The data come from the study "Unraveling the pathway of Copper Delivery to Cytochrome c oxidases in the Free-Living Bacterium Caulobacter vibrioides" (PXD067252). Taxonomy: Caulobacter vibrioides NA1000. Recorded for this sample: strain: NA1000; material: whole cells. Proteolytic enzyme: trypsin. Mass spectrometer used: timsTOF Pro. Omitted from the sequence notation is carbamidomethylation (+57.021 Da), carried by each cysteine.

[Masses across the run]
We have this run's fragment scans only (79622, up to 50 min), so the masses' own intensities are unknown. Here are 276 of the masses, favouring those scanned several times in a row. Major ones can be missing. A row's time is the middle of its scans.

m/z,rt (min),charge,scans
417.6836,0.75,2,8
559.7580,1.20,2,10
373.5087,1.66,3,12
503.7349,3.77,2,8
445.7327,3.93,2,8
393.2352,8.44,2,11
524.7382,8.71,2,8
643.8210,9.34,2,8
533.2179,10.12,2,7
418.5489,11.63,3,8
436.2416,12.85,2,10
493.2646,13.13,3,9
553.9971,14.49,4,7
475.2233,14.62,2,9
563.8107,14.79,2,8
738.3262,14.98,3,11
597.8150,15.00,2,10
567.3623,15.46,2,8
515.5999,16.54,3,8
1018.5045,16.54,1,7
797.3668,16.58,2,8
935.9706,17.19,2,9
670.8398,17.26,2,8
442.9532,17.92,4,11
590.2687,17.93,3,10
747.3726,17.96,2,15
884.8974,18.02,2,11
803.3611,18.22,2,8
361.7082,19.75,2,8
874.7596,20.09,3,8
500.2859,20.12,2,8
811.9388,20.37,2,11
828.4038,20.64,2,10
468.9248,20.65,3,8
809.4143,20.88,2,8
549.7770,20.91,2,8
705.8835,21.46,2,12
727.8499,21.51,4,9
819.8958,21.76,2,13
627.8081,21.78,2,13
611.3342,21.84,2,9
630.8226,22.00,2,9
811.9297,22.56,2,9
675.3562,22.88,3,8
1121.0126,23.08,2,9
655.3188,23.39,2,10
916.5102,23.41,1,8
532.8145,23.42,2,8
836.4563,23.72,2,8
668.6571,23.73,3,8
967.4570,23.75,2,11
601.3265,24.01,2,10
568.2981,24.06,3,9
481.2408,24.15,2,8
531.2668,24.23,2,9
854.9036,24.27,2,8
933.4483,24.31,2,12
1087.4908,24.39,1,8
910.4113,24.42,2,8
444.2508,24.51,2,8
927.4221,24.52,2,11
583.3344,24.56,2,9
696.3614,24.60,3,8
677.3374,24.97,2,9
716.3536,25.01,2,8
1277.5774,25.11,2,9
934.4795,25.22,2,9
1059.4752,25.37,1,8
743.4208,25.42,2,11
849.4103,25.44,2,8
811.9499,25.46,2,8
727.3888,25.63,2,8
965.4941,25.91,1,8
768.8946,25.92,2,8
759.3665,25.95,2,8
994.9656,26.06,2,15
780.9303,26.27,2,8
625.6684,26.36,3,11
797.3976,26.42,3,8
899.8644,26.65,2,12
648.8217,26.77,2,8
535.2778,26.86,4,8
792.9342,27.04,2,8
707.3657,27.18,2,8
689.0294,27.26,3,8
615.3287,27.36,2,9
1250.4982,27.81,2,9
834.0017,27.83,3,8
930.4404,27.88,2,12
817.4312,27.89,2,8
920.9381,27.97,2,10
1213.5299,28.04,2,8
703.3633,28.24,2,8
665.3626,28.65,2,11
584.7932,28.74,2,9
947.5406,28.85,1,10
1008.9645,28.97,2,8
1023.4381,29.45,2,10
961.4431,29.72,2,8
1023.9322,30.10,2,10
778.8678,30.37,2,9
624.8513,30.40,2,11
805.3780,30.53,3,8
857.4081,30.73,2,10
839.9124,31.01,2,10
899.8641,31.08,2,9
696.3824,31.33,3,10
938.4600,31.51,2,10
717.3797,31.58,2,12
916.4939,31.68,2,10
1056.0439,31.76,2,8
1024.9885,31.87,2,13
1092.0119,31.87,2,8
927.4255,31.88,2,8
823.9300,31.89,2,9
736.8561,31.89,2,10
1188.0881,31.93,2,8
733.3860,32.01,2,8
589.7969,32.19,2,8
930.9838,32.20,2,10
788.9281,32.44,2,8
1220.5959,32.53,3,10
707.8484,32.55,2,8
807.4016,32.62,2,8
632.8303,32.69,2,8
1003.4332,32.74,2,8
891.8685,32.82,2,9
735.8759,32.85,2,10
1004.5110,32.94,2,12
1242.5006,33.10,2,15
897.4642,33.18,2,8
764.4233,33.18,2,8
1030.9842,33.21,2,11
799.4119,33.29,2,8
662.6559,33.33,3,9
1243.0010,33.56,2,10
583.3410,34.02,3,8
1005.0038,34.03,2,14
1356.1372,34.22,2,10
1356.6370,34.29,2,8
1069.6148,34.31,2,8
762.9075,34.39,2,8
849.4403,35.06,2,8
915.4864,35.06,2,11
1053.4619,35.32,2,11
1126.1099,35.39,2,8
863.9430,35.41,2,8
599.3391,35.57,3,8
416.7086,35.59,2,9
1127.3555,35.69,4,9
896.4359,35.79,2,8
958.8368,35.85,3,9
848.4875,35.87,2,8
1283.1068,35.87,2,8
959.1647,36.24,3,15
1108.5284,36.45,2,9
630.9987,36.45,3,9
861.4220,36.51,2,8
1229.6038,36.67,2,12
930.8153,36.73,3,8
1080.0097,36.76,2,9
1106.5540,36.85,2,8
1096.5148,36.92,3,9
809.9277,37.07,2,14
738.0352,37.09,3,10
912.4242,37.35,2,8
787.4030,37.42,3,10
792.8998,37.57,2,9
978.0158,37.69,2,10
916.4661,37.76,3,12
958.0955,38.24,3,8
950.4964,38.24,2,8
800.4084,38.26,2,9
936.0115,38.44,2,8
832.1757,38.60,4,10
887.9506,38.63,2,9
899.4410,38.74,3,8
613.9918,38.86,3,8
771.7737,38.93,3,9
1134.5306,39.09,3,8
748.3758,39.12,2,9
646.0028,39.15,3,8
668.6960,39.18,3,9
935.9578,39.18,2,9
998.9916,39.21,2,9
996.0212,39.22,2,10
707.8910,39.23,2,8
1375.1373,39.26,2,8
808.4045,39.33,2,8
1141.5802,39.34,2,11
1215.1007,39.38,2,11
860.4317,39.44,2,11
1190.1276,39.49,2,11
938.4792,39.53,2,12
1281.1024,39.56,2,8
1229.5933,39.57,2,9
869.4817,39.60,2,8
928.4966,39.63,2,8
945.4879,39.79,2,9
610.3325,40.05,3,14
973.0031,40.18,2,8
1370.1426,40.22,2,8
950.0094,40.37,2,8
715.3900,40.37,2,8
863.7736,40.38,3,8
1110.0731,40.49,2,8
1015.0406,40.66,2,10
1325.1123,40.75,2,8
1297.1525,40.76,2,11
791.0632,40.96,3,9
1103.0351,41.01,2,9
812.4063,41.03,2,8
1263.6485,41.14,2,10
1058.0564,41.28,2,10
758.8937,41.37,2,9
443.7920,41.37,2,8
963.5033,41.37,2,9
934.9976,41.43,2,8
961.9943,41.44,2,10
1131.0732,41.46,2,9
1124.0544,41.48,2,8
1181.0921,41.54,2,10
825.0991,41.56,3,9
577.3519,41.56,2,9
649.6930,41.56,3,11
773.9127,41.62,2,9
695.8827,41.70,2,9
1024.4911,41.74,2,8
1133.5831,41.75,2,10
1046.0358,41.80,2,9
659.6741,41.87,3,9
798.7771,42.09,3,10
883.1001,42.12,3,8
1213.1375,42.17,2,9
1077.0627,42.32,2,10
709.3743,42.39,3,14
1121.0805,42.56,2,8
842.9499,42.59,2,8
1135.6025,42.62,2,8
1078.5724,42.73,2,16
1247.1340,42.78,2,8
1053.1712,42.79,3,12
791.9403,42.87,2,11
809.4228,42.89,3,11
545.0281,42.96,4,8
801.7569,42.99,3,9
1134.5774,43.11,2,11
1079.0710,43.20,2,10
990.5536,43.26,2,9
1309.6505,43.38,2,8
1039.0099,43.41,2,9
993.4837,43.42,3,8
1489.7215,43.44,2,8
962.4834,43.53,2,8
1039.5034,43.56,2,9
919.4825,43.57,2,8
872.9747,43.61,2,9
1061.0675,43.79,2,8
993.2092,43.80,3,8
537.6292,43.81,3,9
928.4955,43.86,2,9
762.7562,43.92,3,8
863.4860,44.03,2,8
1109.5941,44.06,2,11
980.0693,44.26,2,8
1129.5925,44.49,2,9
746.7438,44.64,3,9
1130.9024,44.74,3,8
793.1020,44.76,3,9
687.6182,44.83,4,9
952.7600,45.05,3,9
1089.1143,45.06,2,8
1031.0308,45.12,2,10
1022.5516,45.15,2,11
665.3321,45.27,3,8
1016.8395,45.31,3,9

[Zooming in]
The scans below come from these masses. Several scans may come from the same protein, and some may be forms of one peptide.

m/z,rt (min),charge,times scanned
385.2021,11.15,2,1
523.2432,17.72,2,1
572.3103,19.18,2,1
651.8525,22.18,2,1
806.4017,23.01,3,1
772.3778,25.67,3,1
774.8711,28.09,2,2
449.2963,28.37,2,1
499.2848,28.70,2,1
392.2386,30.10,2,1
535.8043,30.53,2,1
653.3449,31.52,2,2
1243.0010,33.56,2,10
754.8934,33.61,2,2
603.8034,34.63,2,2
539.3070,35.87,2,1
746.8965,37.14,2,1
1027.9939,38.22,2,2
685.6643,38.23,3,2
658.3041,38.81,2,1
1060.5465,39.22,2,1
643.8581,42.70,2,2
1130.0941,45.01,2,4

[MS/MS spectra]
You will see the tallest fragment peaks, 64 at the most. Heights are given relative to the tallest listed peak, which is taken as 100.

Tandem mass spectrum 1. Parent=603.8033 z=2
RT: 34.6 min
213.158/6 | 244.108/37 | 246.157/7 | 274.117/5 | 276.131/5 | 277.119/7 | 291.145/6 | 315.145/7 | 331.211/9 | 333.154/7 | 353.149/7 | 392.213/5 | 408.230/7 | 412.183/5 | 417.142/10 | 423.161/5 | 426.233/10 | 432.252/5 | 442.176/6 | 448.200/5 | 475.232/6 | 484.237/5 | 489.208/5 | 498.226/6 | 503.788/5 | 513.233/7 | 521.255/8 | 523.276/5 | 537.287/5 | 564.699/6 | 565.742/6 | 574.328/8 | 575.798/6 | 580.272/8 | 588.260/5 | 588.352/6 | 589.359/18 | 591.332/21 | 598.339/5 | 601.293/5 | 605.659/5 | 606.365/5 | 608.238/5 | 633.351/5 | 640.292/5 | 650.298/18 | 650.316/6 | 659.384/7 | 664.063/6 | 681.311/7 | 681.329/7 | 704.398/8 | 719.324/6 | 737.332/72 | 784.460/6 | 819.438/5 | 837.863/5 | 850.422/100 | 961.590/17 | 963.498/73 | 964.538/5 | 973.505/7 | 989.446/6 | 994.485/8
Putative peptide: GWLLSEESSAK (confidence 99%)
Protein: Uncharacterized protein (CCNA_00259, A0A0H3C362)
Identified fragments:
  850.422 y8
  963.498 y9
  737.332 y7
  244.108 b2
  650.298 y6
  521.255 y5
  989.446 b9
  719.324 y7-H2O
  392.213 y4

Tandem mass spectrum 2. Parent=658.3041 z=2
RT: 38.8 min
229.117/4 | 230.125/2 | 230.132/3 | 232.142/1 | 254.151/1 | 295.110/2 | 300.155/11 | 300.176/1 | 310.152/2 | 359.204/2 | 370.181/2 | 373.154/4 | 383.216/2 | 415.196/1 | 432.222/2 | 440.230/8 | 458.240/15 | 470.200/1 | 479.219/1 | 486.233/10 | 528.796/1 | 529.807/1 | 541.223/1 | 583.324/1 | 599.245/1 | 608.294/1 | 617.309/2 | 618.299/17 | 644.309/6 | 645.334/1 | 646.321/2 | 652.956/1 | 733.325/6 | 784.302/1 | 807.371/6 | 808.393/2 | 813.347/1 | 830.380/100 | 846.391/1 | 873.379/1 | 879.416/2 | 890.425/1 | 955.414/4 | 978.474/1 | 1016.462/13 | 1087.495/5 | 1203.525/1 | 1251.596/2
Putative peptide: LDAWPDWAEGR (confidence 99%)
Protein: Chromosome replication regulator protein HdaA (hdaA, A0A0H3C884)
Identified fragments:
  830.380 y7
  618.299 y5
  458.240 a4
  1016.462 y8
  300.155 b3
  486.233 b4
  733.325 y6
  1087.495 y9
  229.117 b2
  955.414 b8
  432.222 y4
  599.245 int(PDWAE)
  415.196 y4-NH3
  232.142 y2
  813.347 y7-NH3
  470.200 int(DAWP)

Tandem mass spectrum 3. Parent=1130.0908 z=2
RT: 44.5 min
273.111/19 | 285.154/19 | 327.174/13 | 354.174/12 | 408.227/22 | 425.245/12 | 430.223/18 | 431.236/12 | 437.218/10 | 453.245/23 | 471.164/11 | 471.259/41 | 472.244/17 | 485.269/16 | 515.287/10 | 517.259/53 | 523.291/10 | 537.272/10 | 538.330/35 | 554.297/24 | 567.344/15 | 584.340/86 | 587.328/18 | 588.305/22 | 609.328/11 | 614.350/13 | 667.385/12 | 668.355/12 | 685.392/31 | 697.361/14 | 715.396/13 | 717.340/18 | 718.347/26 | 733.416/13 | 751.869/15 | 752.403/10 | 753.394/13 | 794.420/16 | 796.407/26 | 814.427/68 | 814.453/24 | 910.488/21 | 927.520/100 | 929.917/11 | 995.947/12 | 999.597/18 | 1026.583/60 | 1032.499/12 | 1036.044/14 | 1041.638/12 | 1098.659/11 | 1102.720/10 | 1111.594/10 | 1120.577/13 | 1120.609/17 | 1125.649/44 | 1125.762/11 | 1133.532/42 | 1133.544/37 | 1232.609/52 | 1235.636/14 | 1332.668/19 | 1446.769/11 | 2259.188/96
Putative peptide: none found
Some peaks fit a peptide that may have been co-isolated: VANSVLTELVVTDSIEASDPAK [z=2] - b3 285.154, b5 471.259, y5 517.259, b6 584.340, b7 685.392, y7 717.340, b8 814.427, b9 927.520, b10 1026.583, b11 1125.649, y11 1133.532

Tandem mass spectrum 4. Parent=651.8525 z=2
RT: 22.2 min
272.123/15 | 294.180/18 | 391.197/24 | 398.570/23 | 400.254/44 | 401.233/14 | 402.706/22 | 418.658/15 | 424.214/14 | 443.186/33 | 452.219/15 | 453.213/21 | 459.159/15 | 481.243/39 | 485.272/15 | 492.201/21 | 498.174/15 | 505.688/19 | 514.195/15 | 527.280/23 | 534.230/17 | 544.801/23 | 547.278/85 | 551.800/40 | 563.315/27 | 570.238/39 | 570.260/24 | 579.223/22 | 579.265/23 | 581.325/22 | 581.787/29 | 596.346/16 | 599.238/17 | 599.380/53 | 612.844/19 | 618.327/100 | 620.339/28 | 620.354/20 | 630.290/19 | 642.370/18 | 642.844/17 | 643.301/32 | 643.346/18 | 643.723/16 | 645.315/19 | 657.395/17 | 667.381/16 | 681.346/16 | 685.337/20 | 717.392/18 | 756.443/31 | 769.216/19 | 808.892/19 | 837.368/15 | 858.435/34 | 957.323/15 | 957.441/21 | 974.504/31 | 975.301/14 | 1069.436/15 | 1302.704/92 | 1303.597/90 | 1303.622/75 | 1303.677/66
Putative peptide: SLKADAVAGVESR (confidence 99%)
Protein: Aminobenzoyl-glutamate utilization protein B (CCNA_01625, A0A0H3C7W5)
Identified fragments:
  618.327 y6
  1302.704 precursor
  547.278 y5
  400.254 b4
  551.800 y11++
  756.443 b8
  974.504 y10
  391.197 y3
  643.346 precursor-NH3++
  717.392 y7
  642.844 precursor-H2O++
  667.381 b7-H2O

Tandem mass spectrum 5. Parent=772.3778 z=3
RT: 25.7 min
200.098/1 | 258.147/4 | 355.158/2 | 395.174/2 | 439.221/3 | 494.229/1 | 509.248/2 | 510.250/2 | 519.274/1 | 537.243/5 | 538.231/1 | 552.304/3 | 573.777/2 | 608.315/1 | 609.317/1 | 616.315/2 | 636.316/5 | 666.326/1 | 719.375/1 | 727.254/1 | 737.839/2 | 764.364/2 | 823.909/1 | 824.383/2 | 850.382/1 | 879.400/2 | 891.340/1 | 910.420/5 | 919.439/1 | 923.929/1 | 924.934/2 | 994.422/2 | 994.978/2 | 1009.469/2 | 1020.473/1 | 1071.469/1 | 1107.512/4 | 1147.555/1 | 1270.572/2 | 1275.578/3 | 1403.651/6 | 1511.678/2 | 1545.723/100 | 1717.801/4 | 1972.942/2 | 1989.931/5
Putative peptide: unassigned

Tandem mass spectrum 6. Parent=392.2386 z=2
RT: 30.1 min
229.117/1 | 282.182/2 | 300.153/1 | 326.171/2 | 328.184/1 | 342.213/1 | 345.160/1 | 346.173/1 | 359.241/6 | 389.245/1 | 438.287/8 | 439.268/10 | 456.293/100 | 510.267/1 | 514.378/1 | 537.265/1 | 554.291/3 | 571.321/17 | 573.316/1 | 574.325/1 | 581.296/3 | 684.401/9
Putative peptide: VLDPLAR (confidence 99%)
Protein: 3-phosphoshikimate 1-carboxyvinyltransferase (aroA, B8H6A8)
Identified fragments:
  456.293 y4
  571.321 y5
  439.268 y4-NH3
  684.401 y6
  359.241 y3
  554.291 y5-NH3
  282.182 int(PLA)
  326.171 int(LDP)
  342.213 y3-NH3
  229.117 int(LD)
  328.184 b3

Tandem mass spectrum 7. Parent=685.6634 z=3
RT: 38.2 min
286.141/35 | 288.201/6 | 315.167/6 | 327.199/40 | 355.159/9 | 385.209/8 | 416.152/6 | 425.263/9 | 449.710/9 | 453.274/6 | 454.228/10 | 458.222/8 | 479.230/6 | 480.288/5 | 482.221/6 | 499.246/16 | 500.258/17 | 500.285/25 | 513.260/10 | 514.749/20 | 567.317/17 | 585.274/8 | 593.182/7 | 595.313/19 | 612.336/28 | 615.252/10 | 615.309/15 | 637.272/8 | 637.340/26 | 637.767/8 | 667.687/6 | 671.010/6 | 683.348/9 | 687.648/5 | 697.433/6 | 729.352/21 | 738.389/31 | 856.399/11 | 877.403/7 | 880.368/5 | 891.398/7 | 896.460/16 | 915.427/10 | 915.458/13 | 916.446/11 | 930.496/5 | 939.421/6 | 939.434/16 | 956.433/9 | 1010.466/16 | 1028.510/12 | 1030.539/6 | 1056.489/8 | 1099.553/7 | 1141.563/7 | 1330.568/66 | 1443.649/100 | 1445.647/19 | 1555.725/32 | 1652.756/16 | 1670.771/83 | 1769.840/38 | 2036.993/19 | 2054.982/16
Putative peptide: DGLVNILGGCCGTTPDHIR (confidence 99%)
Protein: Methionine synthase (CCNA_02222, A0A0H3CBH9)
Identified fragments:
  1443.649 y13
  1670.771 y15
  1330.568 y12
  1769.840 y16
  286.141 b3
  738.389 y6
  612.336 b6
  637.340 y5
  595.313 b6-NH3
  2054.982 precursor
  499.246 b5
  896.460 y8
  1652.756 y15-H2O
  425.263 y3
  385.209 b4
  637.767 y11++ M+1
  1056.489 y9
  637.272 y11++
  288.201 y2
  482.221 b5-NH3

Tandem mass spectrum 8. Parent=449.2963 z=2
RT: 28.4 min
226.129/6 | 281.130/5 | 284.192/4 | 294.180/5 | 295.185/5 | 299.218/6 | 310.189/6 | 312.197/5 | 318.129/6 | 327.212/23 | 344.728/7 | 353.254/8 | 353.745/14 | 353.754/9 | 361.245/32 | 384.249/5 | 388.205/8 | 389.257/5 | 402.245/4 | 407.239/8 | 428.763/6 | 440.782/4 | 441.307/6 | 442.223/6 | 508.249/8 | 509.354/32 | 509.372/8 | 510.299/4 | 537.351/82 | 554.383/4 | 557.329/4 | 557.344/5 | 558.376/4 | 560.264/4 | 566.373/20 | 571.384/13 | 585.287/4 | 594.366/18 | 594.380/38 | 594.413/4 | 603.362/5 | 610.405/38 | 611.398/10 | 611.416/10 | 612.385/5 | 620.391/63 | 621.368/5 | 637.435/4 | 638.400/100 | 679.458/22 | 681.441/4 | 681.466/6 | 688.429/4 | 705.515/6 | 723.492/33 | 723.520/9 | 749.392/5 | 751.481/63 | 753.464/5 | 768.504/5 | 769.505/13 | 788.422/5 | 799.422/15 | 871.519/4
Putative peptide: GRLPLTLK (confidence 95%)
Protein: 3-phosphoshikimate 1-carboxyvinyltransferase (aroA, B8H6A8)
Identified fragments:
  638.400 b6
  537.351 b5
  751.481 b7
  620.391 b6-H2O
  610.405 a6
  723.492 a7
  509.354 a5
  361.245 y3
  327.212 b3
  571.384 y5
  407.239 b4-NH3
  310.189 b3-NH3
  299.218 a3
  621.368 b6-NH3
  440.782 precursor-NH3++

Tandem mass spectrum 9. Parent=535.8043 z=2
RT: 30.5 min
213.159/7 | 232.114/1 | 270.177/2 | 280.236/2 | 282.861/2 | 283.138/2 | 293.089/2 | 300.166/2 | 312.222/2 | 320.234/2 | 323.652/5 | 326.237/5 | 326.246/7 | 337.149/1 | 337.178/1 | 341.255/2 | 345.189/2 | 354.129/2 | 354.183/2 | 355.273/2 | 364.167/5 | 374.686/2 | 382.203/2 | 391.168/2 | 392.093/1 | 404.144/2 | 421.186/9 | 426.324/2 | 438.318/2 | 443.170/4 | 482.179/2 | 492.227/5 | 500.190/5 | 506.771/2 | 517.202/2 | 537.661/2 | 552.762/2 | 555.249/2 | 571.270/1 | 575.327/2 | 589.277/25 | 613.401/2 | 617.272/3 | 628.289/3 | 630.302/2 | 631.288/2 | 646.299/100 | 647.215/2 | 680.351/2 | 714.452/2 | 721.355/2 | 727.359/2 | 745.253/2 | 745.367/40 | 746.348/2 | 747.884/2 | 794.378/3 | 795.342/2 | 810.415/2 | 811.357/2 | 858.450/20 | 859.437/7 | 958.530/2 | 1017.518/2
Putative peptide: LVLVGPAGCGK (confidence 99%)
Protein: Chromosome replication regulator protein HdaA (hdaA, A0A0H3C884)
Identified fragments:
  646.299 y7
  745.367 y8
  589.277 y6
  858.450 y9
  421.186 y4
  326.246 b3
  213.159 b2
  364.167 y3
  323.652 y7++
  492.227 y5
  443.170 int(PAGCG)
  283.138 int(GPAG)

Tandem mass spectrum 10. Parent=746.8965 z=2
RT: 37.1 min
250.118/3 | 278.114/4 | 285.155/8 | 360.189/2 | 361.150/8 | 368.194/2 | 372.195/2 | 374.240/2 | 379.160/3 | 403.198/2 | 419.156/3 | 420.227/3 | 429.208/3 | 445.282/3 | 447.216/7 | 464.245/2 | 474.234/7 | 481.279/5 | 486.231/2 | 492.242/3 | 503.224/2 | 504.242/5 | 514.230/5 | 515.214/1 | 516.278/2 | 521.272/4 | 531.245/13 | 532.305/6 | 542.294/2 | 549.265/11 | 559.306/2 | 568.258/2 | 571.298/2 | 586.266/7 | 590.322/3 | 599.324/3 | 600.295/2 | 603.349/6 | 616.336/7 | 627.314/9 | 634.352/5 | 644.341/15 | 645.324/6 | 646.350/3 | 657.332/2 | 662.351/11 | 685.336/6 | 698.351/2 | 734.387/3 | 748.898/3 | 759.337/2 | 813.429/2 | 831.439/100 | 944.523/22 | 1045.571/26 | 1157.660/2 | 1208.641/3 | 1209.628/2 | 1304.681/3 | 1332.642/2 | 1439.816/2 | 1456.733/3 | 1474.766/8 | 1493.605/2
Putative peptide: GLNYTLPMASAQVK (confidence 99%)
Protein: 3-phosphoshikimate 1-carboxyvinyltransferase (aroA, B8H6A8)
Identified fragments:
  831.439 y8
  1045.571 y10
  944.523 y9
  644.341 b6-H2O
  549.265 b5
  662.351 b6
  285.155 b3
  361.150 int(NYT-H2O)
  586.266 int(PMASAQ)
  645.324 b6-NH3
  532.305 y5
  603.349 y6
  634.352 a6
  521.272 a5
  278.114 int(NY)
  734.387 y7
  1208.641 y11
  1304.681 y12-H2O
  379.160 int(NYT)
  250.118 int(NY-CO)
  492.242 int(LNYT)
  445.282 y4
  813.429 y8-H2O
  374.240 y3

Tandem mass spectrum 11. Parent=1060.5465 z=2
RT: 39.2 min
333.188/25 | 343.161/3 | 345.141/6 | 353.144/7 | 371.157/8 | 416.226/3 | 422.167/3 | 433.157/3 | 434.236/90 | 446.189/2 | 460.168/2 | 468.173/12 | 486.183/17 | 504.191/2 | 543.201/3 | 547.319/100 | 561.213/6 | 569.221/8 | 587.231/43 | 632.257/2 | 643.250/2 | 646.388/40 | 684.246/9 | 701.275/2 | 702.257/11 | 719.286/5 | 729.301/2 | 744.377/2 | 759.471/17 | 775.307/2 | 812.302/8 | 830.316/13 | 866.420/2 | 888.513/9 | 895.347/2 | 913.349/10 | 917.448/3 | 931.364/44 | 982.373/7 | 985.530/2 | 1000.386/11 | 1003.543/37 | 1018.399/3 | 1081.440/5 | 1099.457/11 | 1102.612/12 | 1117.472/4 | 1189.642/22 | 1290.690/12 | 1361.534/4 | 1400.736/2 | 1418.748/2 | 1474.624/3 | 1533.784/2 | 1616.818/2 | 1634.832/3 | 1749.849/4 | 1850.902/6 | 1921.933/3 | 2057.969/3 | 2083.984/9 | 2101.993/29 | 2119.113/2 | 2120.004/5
Putative peptide: none found

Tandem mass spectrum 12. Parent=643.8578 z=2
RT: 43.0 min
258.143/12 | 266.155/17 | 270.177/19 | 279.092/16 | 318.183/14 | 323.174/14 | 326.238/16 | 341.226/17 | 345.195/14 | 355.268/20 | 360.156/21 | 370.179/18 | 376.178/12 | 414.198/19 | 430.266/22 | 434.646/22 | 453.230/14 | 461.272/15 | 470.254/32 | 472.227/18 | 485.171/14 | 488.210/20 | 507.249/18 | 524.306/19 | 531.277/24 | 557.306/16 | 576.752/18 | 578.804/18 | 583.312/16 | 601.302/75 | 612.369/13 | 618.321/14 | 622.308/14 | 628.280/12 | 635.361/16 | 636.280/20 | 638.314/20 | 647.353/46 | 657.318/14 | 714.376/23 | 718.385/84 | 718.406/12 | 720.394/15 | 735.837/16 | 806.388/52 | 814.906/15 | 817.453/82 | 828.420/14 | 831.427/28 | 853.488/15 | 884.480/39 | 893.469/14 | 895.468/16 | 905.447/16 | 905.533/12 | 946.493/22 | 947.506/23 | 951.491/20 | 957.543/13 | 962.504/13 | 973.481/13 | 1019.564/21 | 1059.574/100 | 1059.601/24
Putative peptide: LNLEVAPFDLR (confidence 99%)
Protein: Sensory/regulatory protein RpfC (CCNA_03200, A0A0H3CB06)
Identified fragments:
  1059.574 y9
  718.385 y6
  817.453 y7
  647.353 y5
  884.480 b8
  470.254 b4
  946.493 y8
  578.804 y10-NH3++
  720.394 b7-NH3
  453.230 b4-NH3

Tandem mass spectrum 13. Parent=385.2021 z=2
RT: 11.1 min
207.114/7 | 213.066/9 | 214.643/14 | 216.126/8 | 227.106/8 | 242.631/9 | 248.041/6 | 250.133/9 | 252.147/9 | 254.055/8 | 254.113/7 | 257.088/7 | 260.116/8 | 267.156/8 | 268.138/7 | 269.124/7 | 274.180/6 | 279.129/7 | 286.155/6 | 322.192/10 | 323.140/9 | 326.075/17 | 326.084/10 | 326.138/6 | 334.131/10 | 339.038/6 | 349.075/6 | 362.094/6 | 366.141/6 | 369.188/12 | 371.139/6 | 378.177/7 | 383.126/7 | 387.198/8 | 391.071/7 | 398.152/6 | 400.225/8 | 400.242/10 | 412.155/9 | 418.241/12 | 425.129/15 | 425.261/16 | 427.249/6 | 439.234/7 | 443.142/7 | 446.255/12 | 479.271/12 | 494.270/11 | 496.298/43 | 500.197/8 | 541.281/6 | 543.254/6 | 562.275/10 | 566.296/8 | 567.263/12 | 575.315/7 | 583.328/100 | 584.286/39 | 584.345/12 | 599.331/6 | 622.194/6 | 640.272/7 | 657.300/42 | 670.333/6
Putative peptide: DASAIHR (confidence 85%)
Protein: Uncharacterized protein (CCNA_00259, A0A0H3C362)
Identified fragments:
  583.328 y5
  496.298 y4
  425.261 y3
  479.271 y4-NH3
  566.296 y5-NH3

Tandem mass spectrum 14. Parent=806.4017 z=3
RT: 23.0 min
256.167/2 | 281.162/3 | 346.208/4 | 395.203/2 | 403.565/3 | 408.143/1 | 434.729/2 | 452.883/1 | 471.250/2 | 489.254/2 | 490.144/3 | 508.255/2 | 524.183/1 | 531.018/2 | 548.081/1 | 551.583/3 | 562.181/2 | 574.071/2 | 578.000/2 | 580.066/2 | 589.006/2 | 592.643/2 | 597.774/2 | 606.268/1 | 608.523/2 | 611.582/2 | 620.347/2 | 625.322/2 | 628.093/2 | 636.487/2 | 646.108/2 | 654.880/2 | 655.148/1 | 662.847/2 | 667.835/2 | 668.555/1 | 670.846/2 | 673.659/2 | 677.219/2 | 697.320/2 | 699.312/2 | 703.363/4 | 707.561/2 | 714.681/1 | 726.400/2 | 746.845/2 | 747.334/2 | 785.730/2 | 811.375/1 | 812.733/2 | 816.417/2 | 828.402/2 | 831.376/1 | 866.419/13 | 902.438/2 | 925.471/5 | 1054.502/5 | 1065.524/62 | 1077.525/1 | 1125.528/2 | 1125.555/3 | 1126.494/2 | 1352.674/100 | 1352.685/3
Putative peptide: unknown

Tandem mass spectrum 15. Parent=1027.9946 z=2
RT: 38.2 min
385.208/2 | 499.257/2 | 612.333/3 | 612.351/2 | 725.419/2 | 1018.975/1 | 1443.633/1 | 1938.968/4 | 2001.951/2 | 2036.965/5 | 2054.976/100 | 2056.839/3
The same neutral mass as scan 7, at another charge and at about the same time. Recurring here: that scan's b4, b5, b6 and y13.
Putative peptide: DGLVNILGGCCGTTPDHIR (confidence 60%)
Protein: Methionine synthase (CCNA_02222, A0A0H3CBH9), if the peptide is right
Identified fragments:
  2054.976 precursor
  612.333 b6
  499.257 b5
  725.419 b7
  385.208 b4
  1443.633 y13
  1018.975 precursor-H2O++

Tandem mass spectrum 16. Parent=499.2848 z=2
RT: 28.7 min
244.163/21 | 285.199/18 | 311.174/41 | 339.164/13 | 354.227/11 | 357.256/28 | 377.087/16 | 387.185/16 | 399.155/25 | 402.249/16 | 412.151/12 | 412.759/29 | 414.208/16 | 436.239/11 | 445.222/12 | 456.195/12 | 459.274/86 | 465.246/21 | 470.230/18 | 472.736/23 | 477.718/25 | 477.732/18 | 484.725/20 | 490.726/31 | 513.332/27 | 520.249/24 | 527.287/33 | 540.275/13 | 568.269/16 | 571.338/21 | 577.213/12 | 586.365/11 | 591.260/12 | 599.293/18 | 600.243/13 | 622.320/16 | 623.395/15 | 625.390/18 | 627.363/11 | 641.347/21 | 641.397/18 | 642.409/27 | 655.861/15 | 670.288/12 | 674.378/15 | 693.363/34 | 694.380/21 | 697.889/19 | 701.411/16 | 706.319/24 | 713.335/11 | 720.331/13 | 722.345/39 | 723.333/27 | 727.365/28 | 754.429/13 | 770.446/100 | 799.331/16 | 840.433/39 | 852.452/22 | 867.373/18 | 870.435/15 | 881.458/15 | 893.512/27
Putative peptide: NIEQVGLPK (confidence 90%)
Protein: Aminobenzoyl-glutamate utilization protein B (CCNA_01625, A0A0H3C7W5)
Identified fragments:
  770.446 y7
  357.256 y3
  513.332 y5
  244.163 y2
  641.397 y6
  339.164 b3-H2O

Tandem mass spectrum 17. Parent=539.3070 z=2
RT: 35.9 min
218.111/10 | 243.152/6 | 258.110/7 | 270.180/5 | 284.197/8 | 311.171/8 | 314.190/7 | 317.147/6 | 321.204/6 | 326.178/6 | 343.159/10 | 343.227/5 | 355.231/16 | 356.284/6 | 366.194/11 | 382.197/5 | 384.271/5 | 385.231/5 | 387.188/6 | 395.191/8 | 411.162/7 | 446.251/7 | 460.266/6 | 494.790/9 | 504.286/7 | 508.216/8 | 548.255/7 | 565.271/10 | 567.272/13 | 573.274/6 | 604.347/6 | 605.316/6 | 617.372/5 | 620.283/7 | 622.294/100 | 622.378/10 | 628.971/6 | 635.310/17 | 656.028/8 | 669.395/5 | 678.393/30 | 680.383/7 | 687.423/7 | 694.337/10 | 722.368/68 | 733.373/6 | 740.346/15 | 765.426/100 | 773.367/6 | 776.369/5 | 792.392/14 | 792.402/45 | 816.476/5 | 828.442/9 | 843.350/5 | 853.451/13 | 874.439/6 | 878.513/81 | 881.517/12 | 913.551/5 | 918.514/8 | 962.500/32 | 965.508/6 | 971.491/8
Putative peptide: AQLSGFLVSR (confidence 90%)
Protein: Conserved hypothetical membrane protein (CCNA_03084, A0A0H3CBD1)
Identified fragments:
  765.426 y7
  878.513 y8
  678.393 y6
  494.790 y9-H2O++
  604.347 y5-NH3
  816.476 b8

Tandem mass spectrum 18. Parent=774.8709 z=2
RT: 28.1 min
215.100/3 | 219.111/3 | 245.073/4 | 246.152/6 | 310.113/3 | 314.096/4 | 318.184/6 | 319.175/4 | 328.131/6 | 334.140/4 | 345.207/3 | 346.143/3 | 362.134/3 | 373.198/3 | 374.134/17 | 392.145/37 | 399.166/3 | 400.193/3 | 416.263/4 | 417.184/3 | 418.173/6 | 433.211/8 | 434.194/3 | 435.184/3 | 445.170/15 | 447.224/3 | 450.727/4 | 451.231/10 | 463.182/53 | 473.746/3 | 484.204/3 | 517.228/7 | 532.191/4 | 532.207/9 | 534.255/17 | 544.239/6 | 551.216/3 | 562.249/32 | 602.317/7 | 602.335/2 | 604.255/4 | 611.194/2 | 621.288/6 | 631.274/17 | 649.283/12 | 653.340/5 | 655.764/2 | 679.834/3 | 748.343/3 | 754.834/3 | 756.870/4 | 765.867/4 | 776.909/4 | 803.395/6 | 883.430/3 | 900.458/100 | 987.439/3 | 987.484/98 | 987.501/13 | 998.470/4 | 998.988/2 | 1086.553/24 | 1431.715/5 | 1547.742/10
Putative peptide: EDFAVSPSNGEAVAR (confidence 99%)
Protein: Chromosome replication regulator protein HdaA (hdaA, A0A0H3C884)
Identified fragments:
  900.458 y9
  987.484 y10
  463.182 b4
  392.145 b3
  562.249 b5
  1086.553 y11
  534.255 a5
  631.274 b6-H2O
  374.134 b3-H2O
  445.170 b4-H2O
  649.283 b6
  602.317 y6
  544.239 b5-H2O
  246.152 y2
  803.395 y8
  621.288 a6
  318.184 int(FAV)
  765.867 precursor-H2O++
  334.140 int(DFA)
  416.263 y4
  245.073 b2
  450.727 y9++
  435.184 a4
  883.430 y9-NH3
  219.111 int(FA)

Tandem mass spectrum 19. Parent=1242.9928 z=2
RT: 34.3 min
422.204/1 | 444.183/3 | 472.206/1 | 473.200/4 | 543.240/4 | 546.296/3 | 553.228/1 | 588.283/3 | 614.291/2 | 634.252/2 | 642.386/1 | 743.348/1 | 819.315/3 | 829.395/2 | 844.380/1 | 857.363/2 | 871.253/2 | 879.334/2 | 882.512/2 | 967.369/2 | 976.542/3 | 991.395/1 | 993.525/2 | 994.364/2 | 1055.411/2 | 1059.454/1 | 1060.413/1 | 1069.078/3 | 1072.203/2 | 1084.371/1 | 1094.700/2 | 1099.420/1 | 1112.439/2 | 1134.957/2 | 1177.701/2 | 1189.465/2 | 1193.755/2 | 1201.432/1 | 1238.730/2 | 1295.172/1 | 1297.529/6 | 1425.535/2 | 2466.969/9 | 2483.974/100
Putative peptide: not identified

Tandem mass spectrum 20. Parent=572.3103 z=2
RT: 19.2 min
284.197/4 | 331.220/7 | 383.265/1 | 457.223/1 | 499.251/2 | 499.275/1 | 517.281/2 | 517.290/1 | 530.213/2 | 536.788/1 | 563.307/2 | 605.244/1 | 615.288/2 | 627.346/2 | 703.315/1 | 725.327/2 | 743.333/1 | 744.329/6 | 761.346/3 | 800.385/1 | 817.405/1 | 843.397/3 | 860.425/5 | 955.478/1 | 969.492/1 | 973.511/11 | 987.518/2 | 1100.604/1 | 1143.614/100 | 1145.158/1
Putative peptide: AVLVEDADRR (confidence 99%)
Protein: Chromosome replication regulator protein HdaA (hdaA, A0A0H3C884)
Identified fragments:
  1143.614 precursor
  973.511 y8
  331.220 y2
  744.329 y6-NH3
  860.425 y7
  284.197 b3
  843.397 y7-NH3
  761.346 y6
  627.346 b6
  517.281 y4
  615.288 y5-NH3
  563.307 precursor-H2O++
  955.478 y8-H2O
  969.492 b9
  499.275 y4-H2O
  536.788 y9++
  743.333 y6-H2O
  383.265 b4

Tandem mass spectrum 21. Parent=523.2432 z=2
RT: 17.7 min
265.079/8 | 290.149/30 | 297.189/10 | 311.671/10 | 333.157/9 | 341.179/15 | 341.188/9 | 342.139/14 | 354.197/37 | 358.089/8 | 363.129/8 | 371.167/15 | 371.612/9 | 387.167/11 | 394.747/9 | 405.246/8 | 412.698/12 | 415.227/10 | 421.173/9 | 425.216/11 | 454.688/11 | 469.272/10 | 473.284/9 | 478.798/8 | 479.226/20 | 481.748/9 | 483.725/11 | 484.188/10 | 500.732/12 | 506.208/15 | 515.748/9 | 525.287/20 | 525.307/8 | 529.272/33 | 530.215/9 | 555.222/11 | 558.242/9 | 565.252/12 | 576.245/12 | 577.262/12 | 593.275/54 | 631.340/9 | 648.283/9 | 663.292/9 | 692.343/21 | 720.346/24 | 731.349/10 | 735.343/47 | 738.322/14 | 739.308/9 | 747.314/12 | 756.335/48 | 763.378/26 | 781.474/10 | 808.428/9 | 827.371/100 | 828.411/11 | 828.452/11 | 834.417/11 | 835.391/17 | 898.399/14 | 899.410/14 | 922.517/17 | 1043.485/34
Putative peptide: FAAYNGQM(+15.99)K (confidence 99%)
Protein: Methionine synthase (CCNA_02222, A0A0H3CBH9)
Identified fragments:
  827.371 y7
  593.275 y5
  756.335 y6
  529.272 y5-CH4SO
  290.149 b3
  479.226 y4
  898.399 y8
  899.410 y8 M+1
  576.245 y5-NH3
  415.227 y4-CH4SO
  739.308 y6-NH3

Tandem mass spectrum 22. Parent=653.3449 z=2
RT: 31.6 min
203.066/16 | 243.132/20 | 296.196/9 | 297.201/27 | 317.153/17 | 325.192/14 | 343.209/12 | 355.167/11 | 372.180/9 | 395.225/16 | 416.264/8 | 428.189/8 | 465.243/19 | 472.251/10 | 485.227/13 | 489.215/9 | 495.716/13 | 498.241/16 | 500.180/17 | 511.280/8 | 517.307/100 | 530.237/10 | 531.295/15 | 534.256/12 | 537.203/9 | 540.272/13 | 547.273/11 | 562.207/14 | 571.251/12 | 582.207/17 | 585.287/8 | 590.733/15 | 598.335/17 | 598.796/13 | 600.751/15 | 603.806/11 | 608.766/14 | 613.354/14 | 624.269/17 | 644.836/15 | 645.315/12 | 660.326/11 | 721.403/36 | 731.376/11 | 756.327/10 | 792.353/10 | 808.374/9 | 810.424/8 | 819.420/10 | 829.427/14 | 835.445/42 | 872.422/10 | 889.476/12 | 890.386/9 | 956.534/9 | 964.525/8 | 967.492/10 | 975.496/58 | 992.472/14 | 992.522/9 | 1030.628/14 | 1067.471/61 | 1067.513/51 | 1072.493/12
Putative peptide: VLEENGFTIQR (confidence 99%)
Protein: Aminobenzoyl-glutamate utilization protein B (CCNA_01625, A0A0H3C7W5)
Identified fragments:
  517.307 y4
  835.445 y7
  721.403 y6
  644.836 precursor-NH3++
  603.806 y10++
  547.273 y9++
  872.422 b8-H2O
  372.180 int(LEE)
  416.264 y3
  585.287 b5

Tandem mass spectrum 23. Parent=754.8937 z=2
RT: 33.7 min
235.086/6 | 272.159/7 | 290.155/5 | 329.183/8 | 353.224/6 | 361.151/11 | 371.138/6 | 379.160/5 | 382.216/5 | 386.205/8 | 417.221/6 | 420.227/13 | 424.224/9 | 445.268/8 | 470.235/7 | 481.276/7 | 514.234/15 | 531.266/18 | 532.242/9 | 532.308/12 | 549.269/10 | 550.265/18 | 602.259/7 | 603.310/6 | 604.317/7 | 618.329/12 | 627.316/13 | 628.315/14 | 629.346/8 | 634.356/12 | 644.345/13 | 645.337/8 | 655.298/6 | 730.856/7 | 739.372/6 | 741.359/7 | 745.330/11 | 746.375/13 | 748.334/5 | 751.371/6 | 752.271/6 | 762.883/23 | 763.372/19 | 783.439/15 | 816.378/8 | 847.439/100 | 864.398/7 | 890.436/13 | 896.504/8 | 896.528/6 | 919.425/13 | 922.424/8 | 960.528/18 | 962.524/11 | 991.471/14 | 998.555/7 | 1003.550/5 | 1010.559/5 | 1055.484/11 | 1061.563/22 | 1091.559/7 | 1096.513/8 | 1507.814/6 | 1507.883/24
Compared with scan 10, the neutral mass is about 15.99 Da heavier. The peaks in common include that scan's b5 and y5. Moved by the same mass: scan 10's y8 to 847.439, y9 to 960.528, y10 to 1061.563.
Putative peptide: GLNYTLPM(+15.99)ASAQVK (confidence 90%)
Protein: 3-phosphoshikimate 1-carboxyvinyltransferase (aroA, B8H6A8)
Identified fragments:
  847.439 y8
  1061.563 y10
  531.266 b5-H2O
  960.528 y9
  783.439 y8-CH4SO
  644.345 b6-H2O
  746.375 precursor-NH3++
  532.308 y5
  361.151 int(NYT-H2O)
  549.269 b5
  532.242 b5-NH3
  424.224 y8++
  445.268 y4
  386.205 int(SAQV)
  645.337 b6-NH3
  604.317 y11-NH3++
  602.259 int(PM(+15.99)ASAQ)
  896.528 y9-CH4SO
  379.160 int(NYT)

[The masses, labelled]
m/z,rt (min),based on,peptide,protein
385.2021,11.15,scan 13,DASAIHR,Uncharacterized protein (A0A0H3C362)
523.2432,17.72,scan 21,FAAYNGQM(+15.99)K,Methionine synthase (A0A0H3CBH9)
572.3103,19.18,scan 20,AVLVEDADRR,hdaA
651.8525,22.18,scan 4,SLKADAVAGVESR,Aminobenzoyl-glutamate utilization protein B (A0A0H3C7W5)
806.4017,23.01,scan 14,unassigned,-
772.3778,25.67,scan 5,unassigned,-
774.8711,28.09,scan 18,EDFAVSPSNGEAVAR,hdaA
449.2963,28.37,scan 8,GRLPLTLK,aroA
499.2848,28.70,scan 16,NIEQVGLPK,Aminobenzoyl-glutamate utilization protein B (A0A0H3C7W5)
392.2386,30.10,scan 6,VLDPLAR,aroA
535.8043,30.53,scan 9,LVLVGPAGCGK,hdaA
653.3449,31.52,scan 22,VLEENGFTIQR,Aminobenzoyl-glutamate utilization protein B (A0A0H3C7W5)
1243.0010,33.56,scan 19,unassigned,-
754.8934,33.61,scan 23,GLNYTLPM(+15.99)ASAQVK,aroA
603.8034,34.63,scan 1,GWLLSEESSAK,Uncharacterized protein (A0A0H3C362)
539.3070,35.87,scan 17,AQLSGFLVSR,Conserved hypothetical membrane protein (A0A0H3CBD1)
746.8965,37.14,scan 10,GLNYTLPMASAQVK,aroA
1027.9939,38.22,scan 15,DGLVNILGGCCGTTPDHIR (uncertain),"Methionine synthase (A0A0H3CBH9), if the peptide is right"
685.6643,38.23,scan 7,DGLVNILGGCCGTTPDHIR,Methionine synthase (A0A0H3CBH9)
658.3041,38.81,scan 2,LDAWPDWAEGR,hdaA
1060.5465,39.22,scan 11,unassigned,-
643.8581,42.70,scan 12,LNLEVAPFDLR,Sensory/regulatory protein RpfC (A0A0H3CB06)
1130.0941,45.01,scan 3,unassigned,-

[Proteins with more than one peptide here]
- Scans 1 and 13: 2 peptides of Uncharacterized protein (CCNA_00259, A0A0H3C362). These scans cover residues 34-40 and 203-213 of its 236 residues.
- Scans 2, 9, 18 and 20: 4 peptides of Chromosome replication regulator protein HdaA (hdaA, A0A0H3C884). These scans cover residues 18-54 and 89-98 of its 230 residues.
- Scans 4, 16 and 22: 3 peptides of Aminobenzoyl-glutamate utilization protein B (CCNA_01625, A0A0H3C7W5). These scans cover residues 34-46, 77-87 and 347-355 of its 539 residues.
- Scans 6, 8, 10 and 23: 3 peptides of 3-phosphoshikimate 1-carboxyvinyltransferase (aroA, B8H6A8). These scans cover residues 128-134, 145-152 and 158-171 of its 443 residues.
- Scans 7 and 21: 2 peptides of Methionine synthase (CCNA_02222, A0A0H3CBH9). These scans cover residues 48-56 and 308-326 of its 358 residues. Scan 15 may belong here too.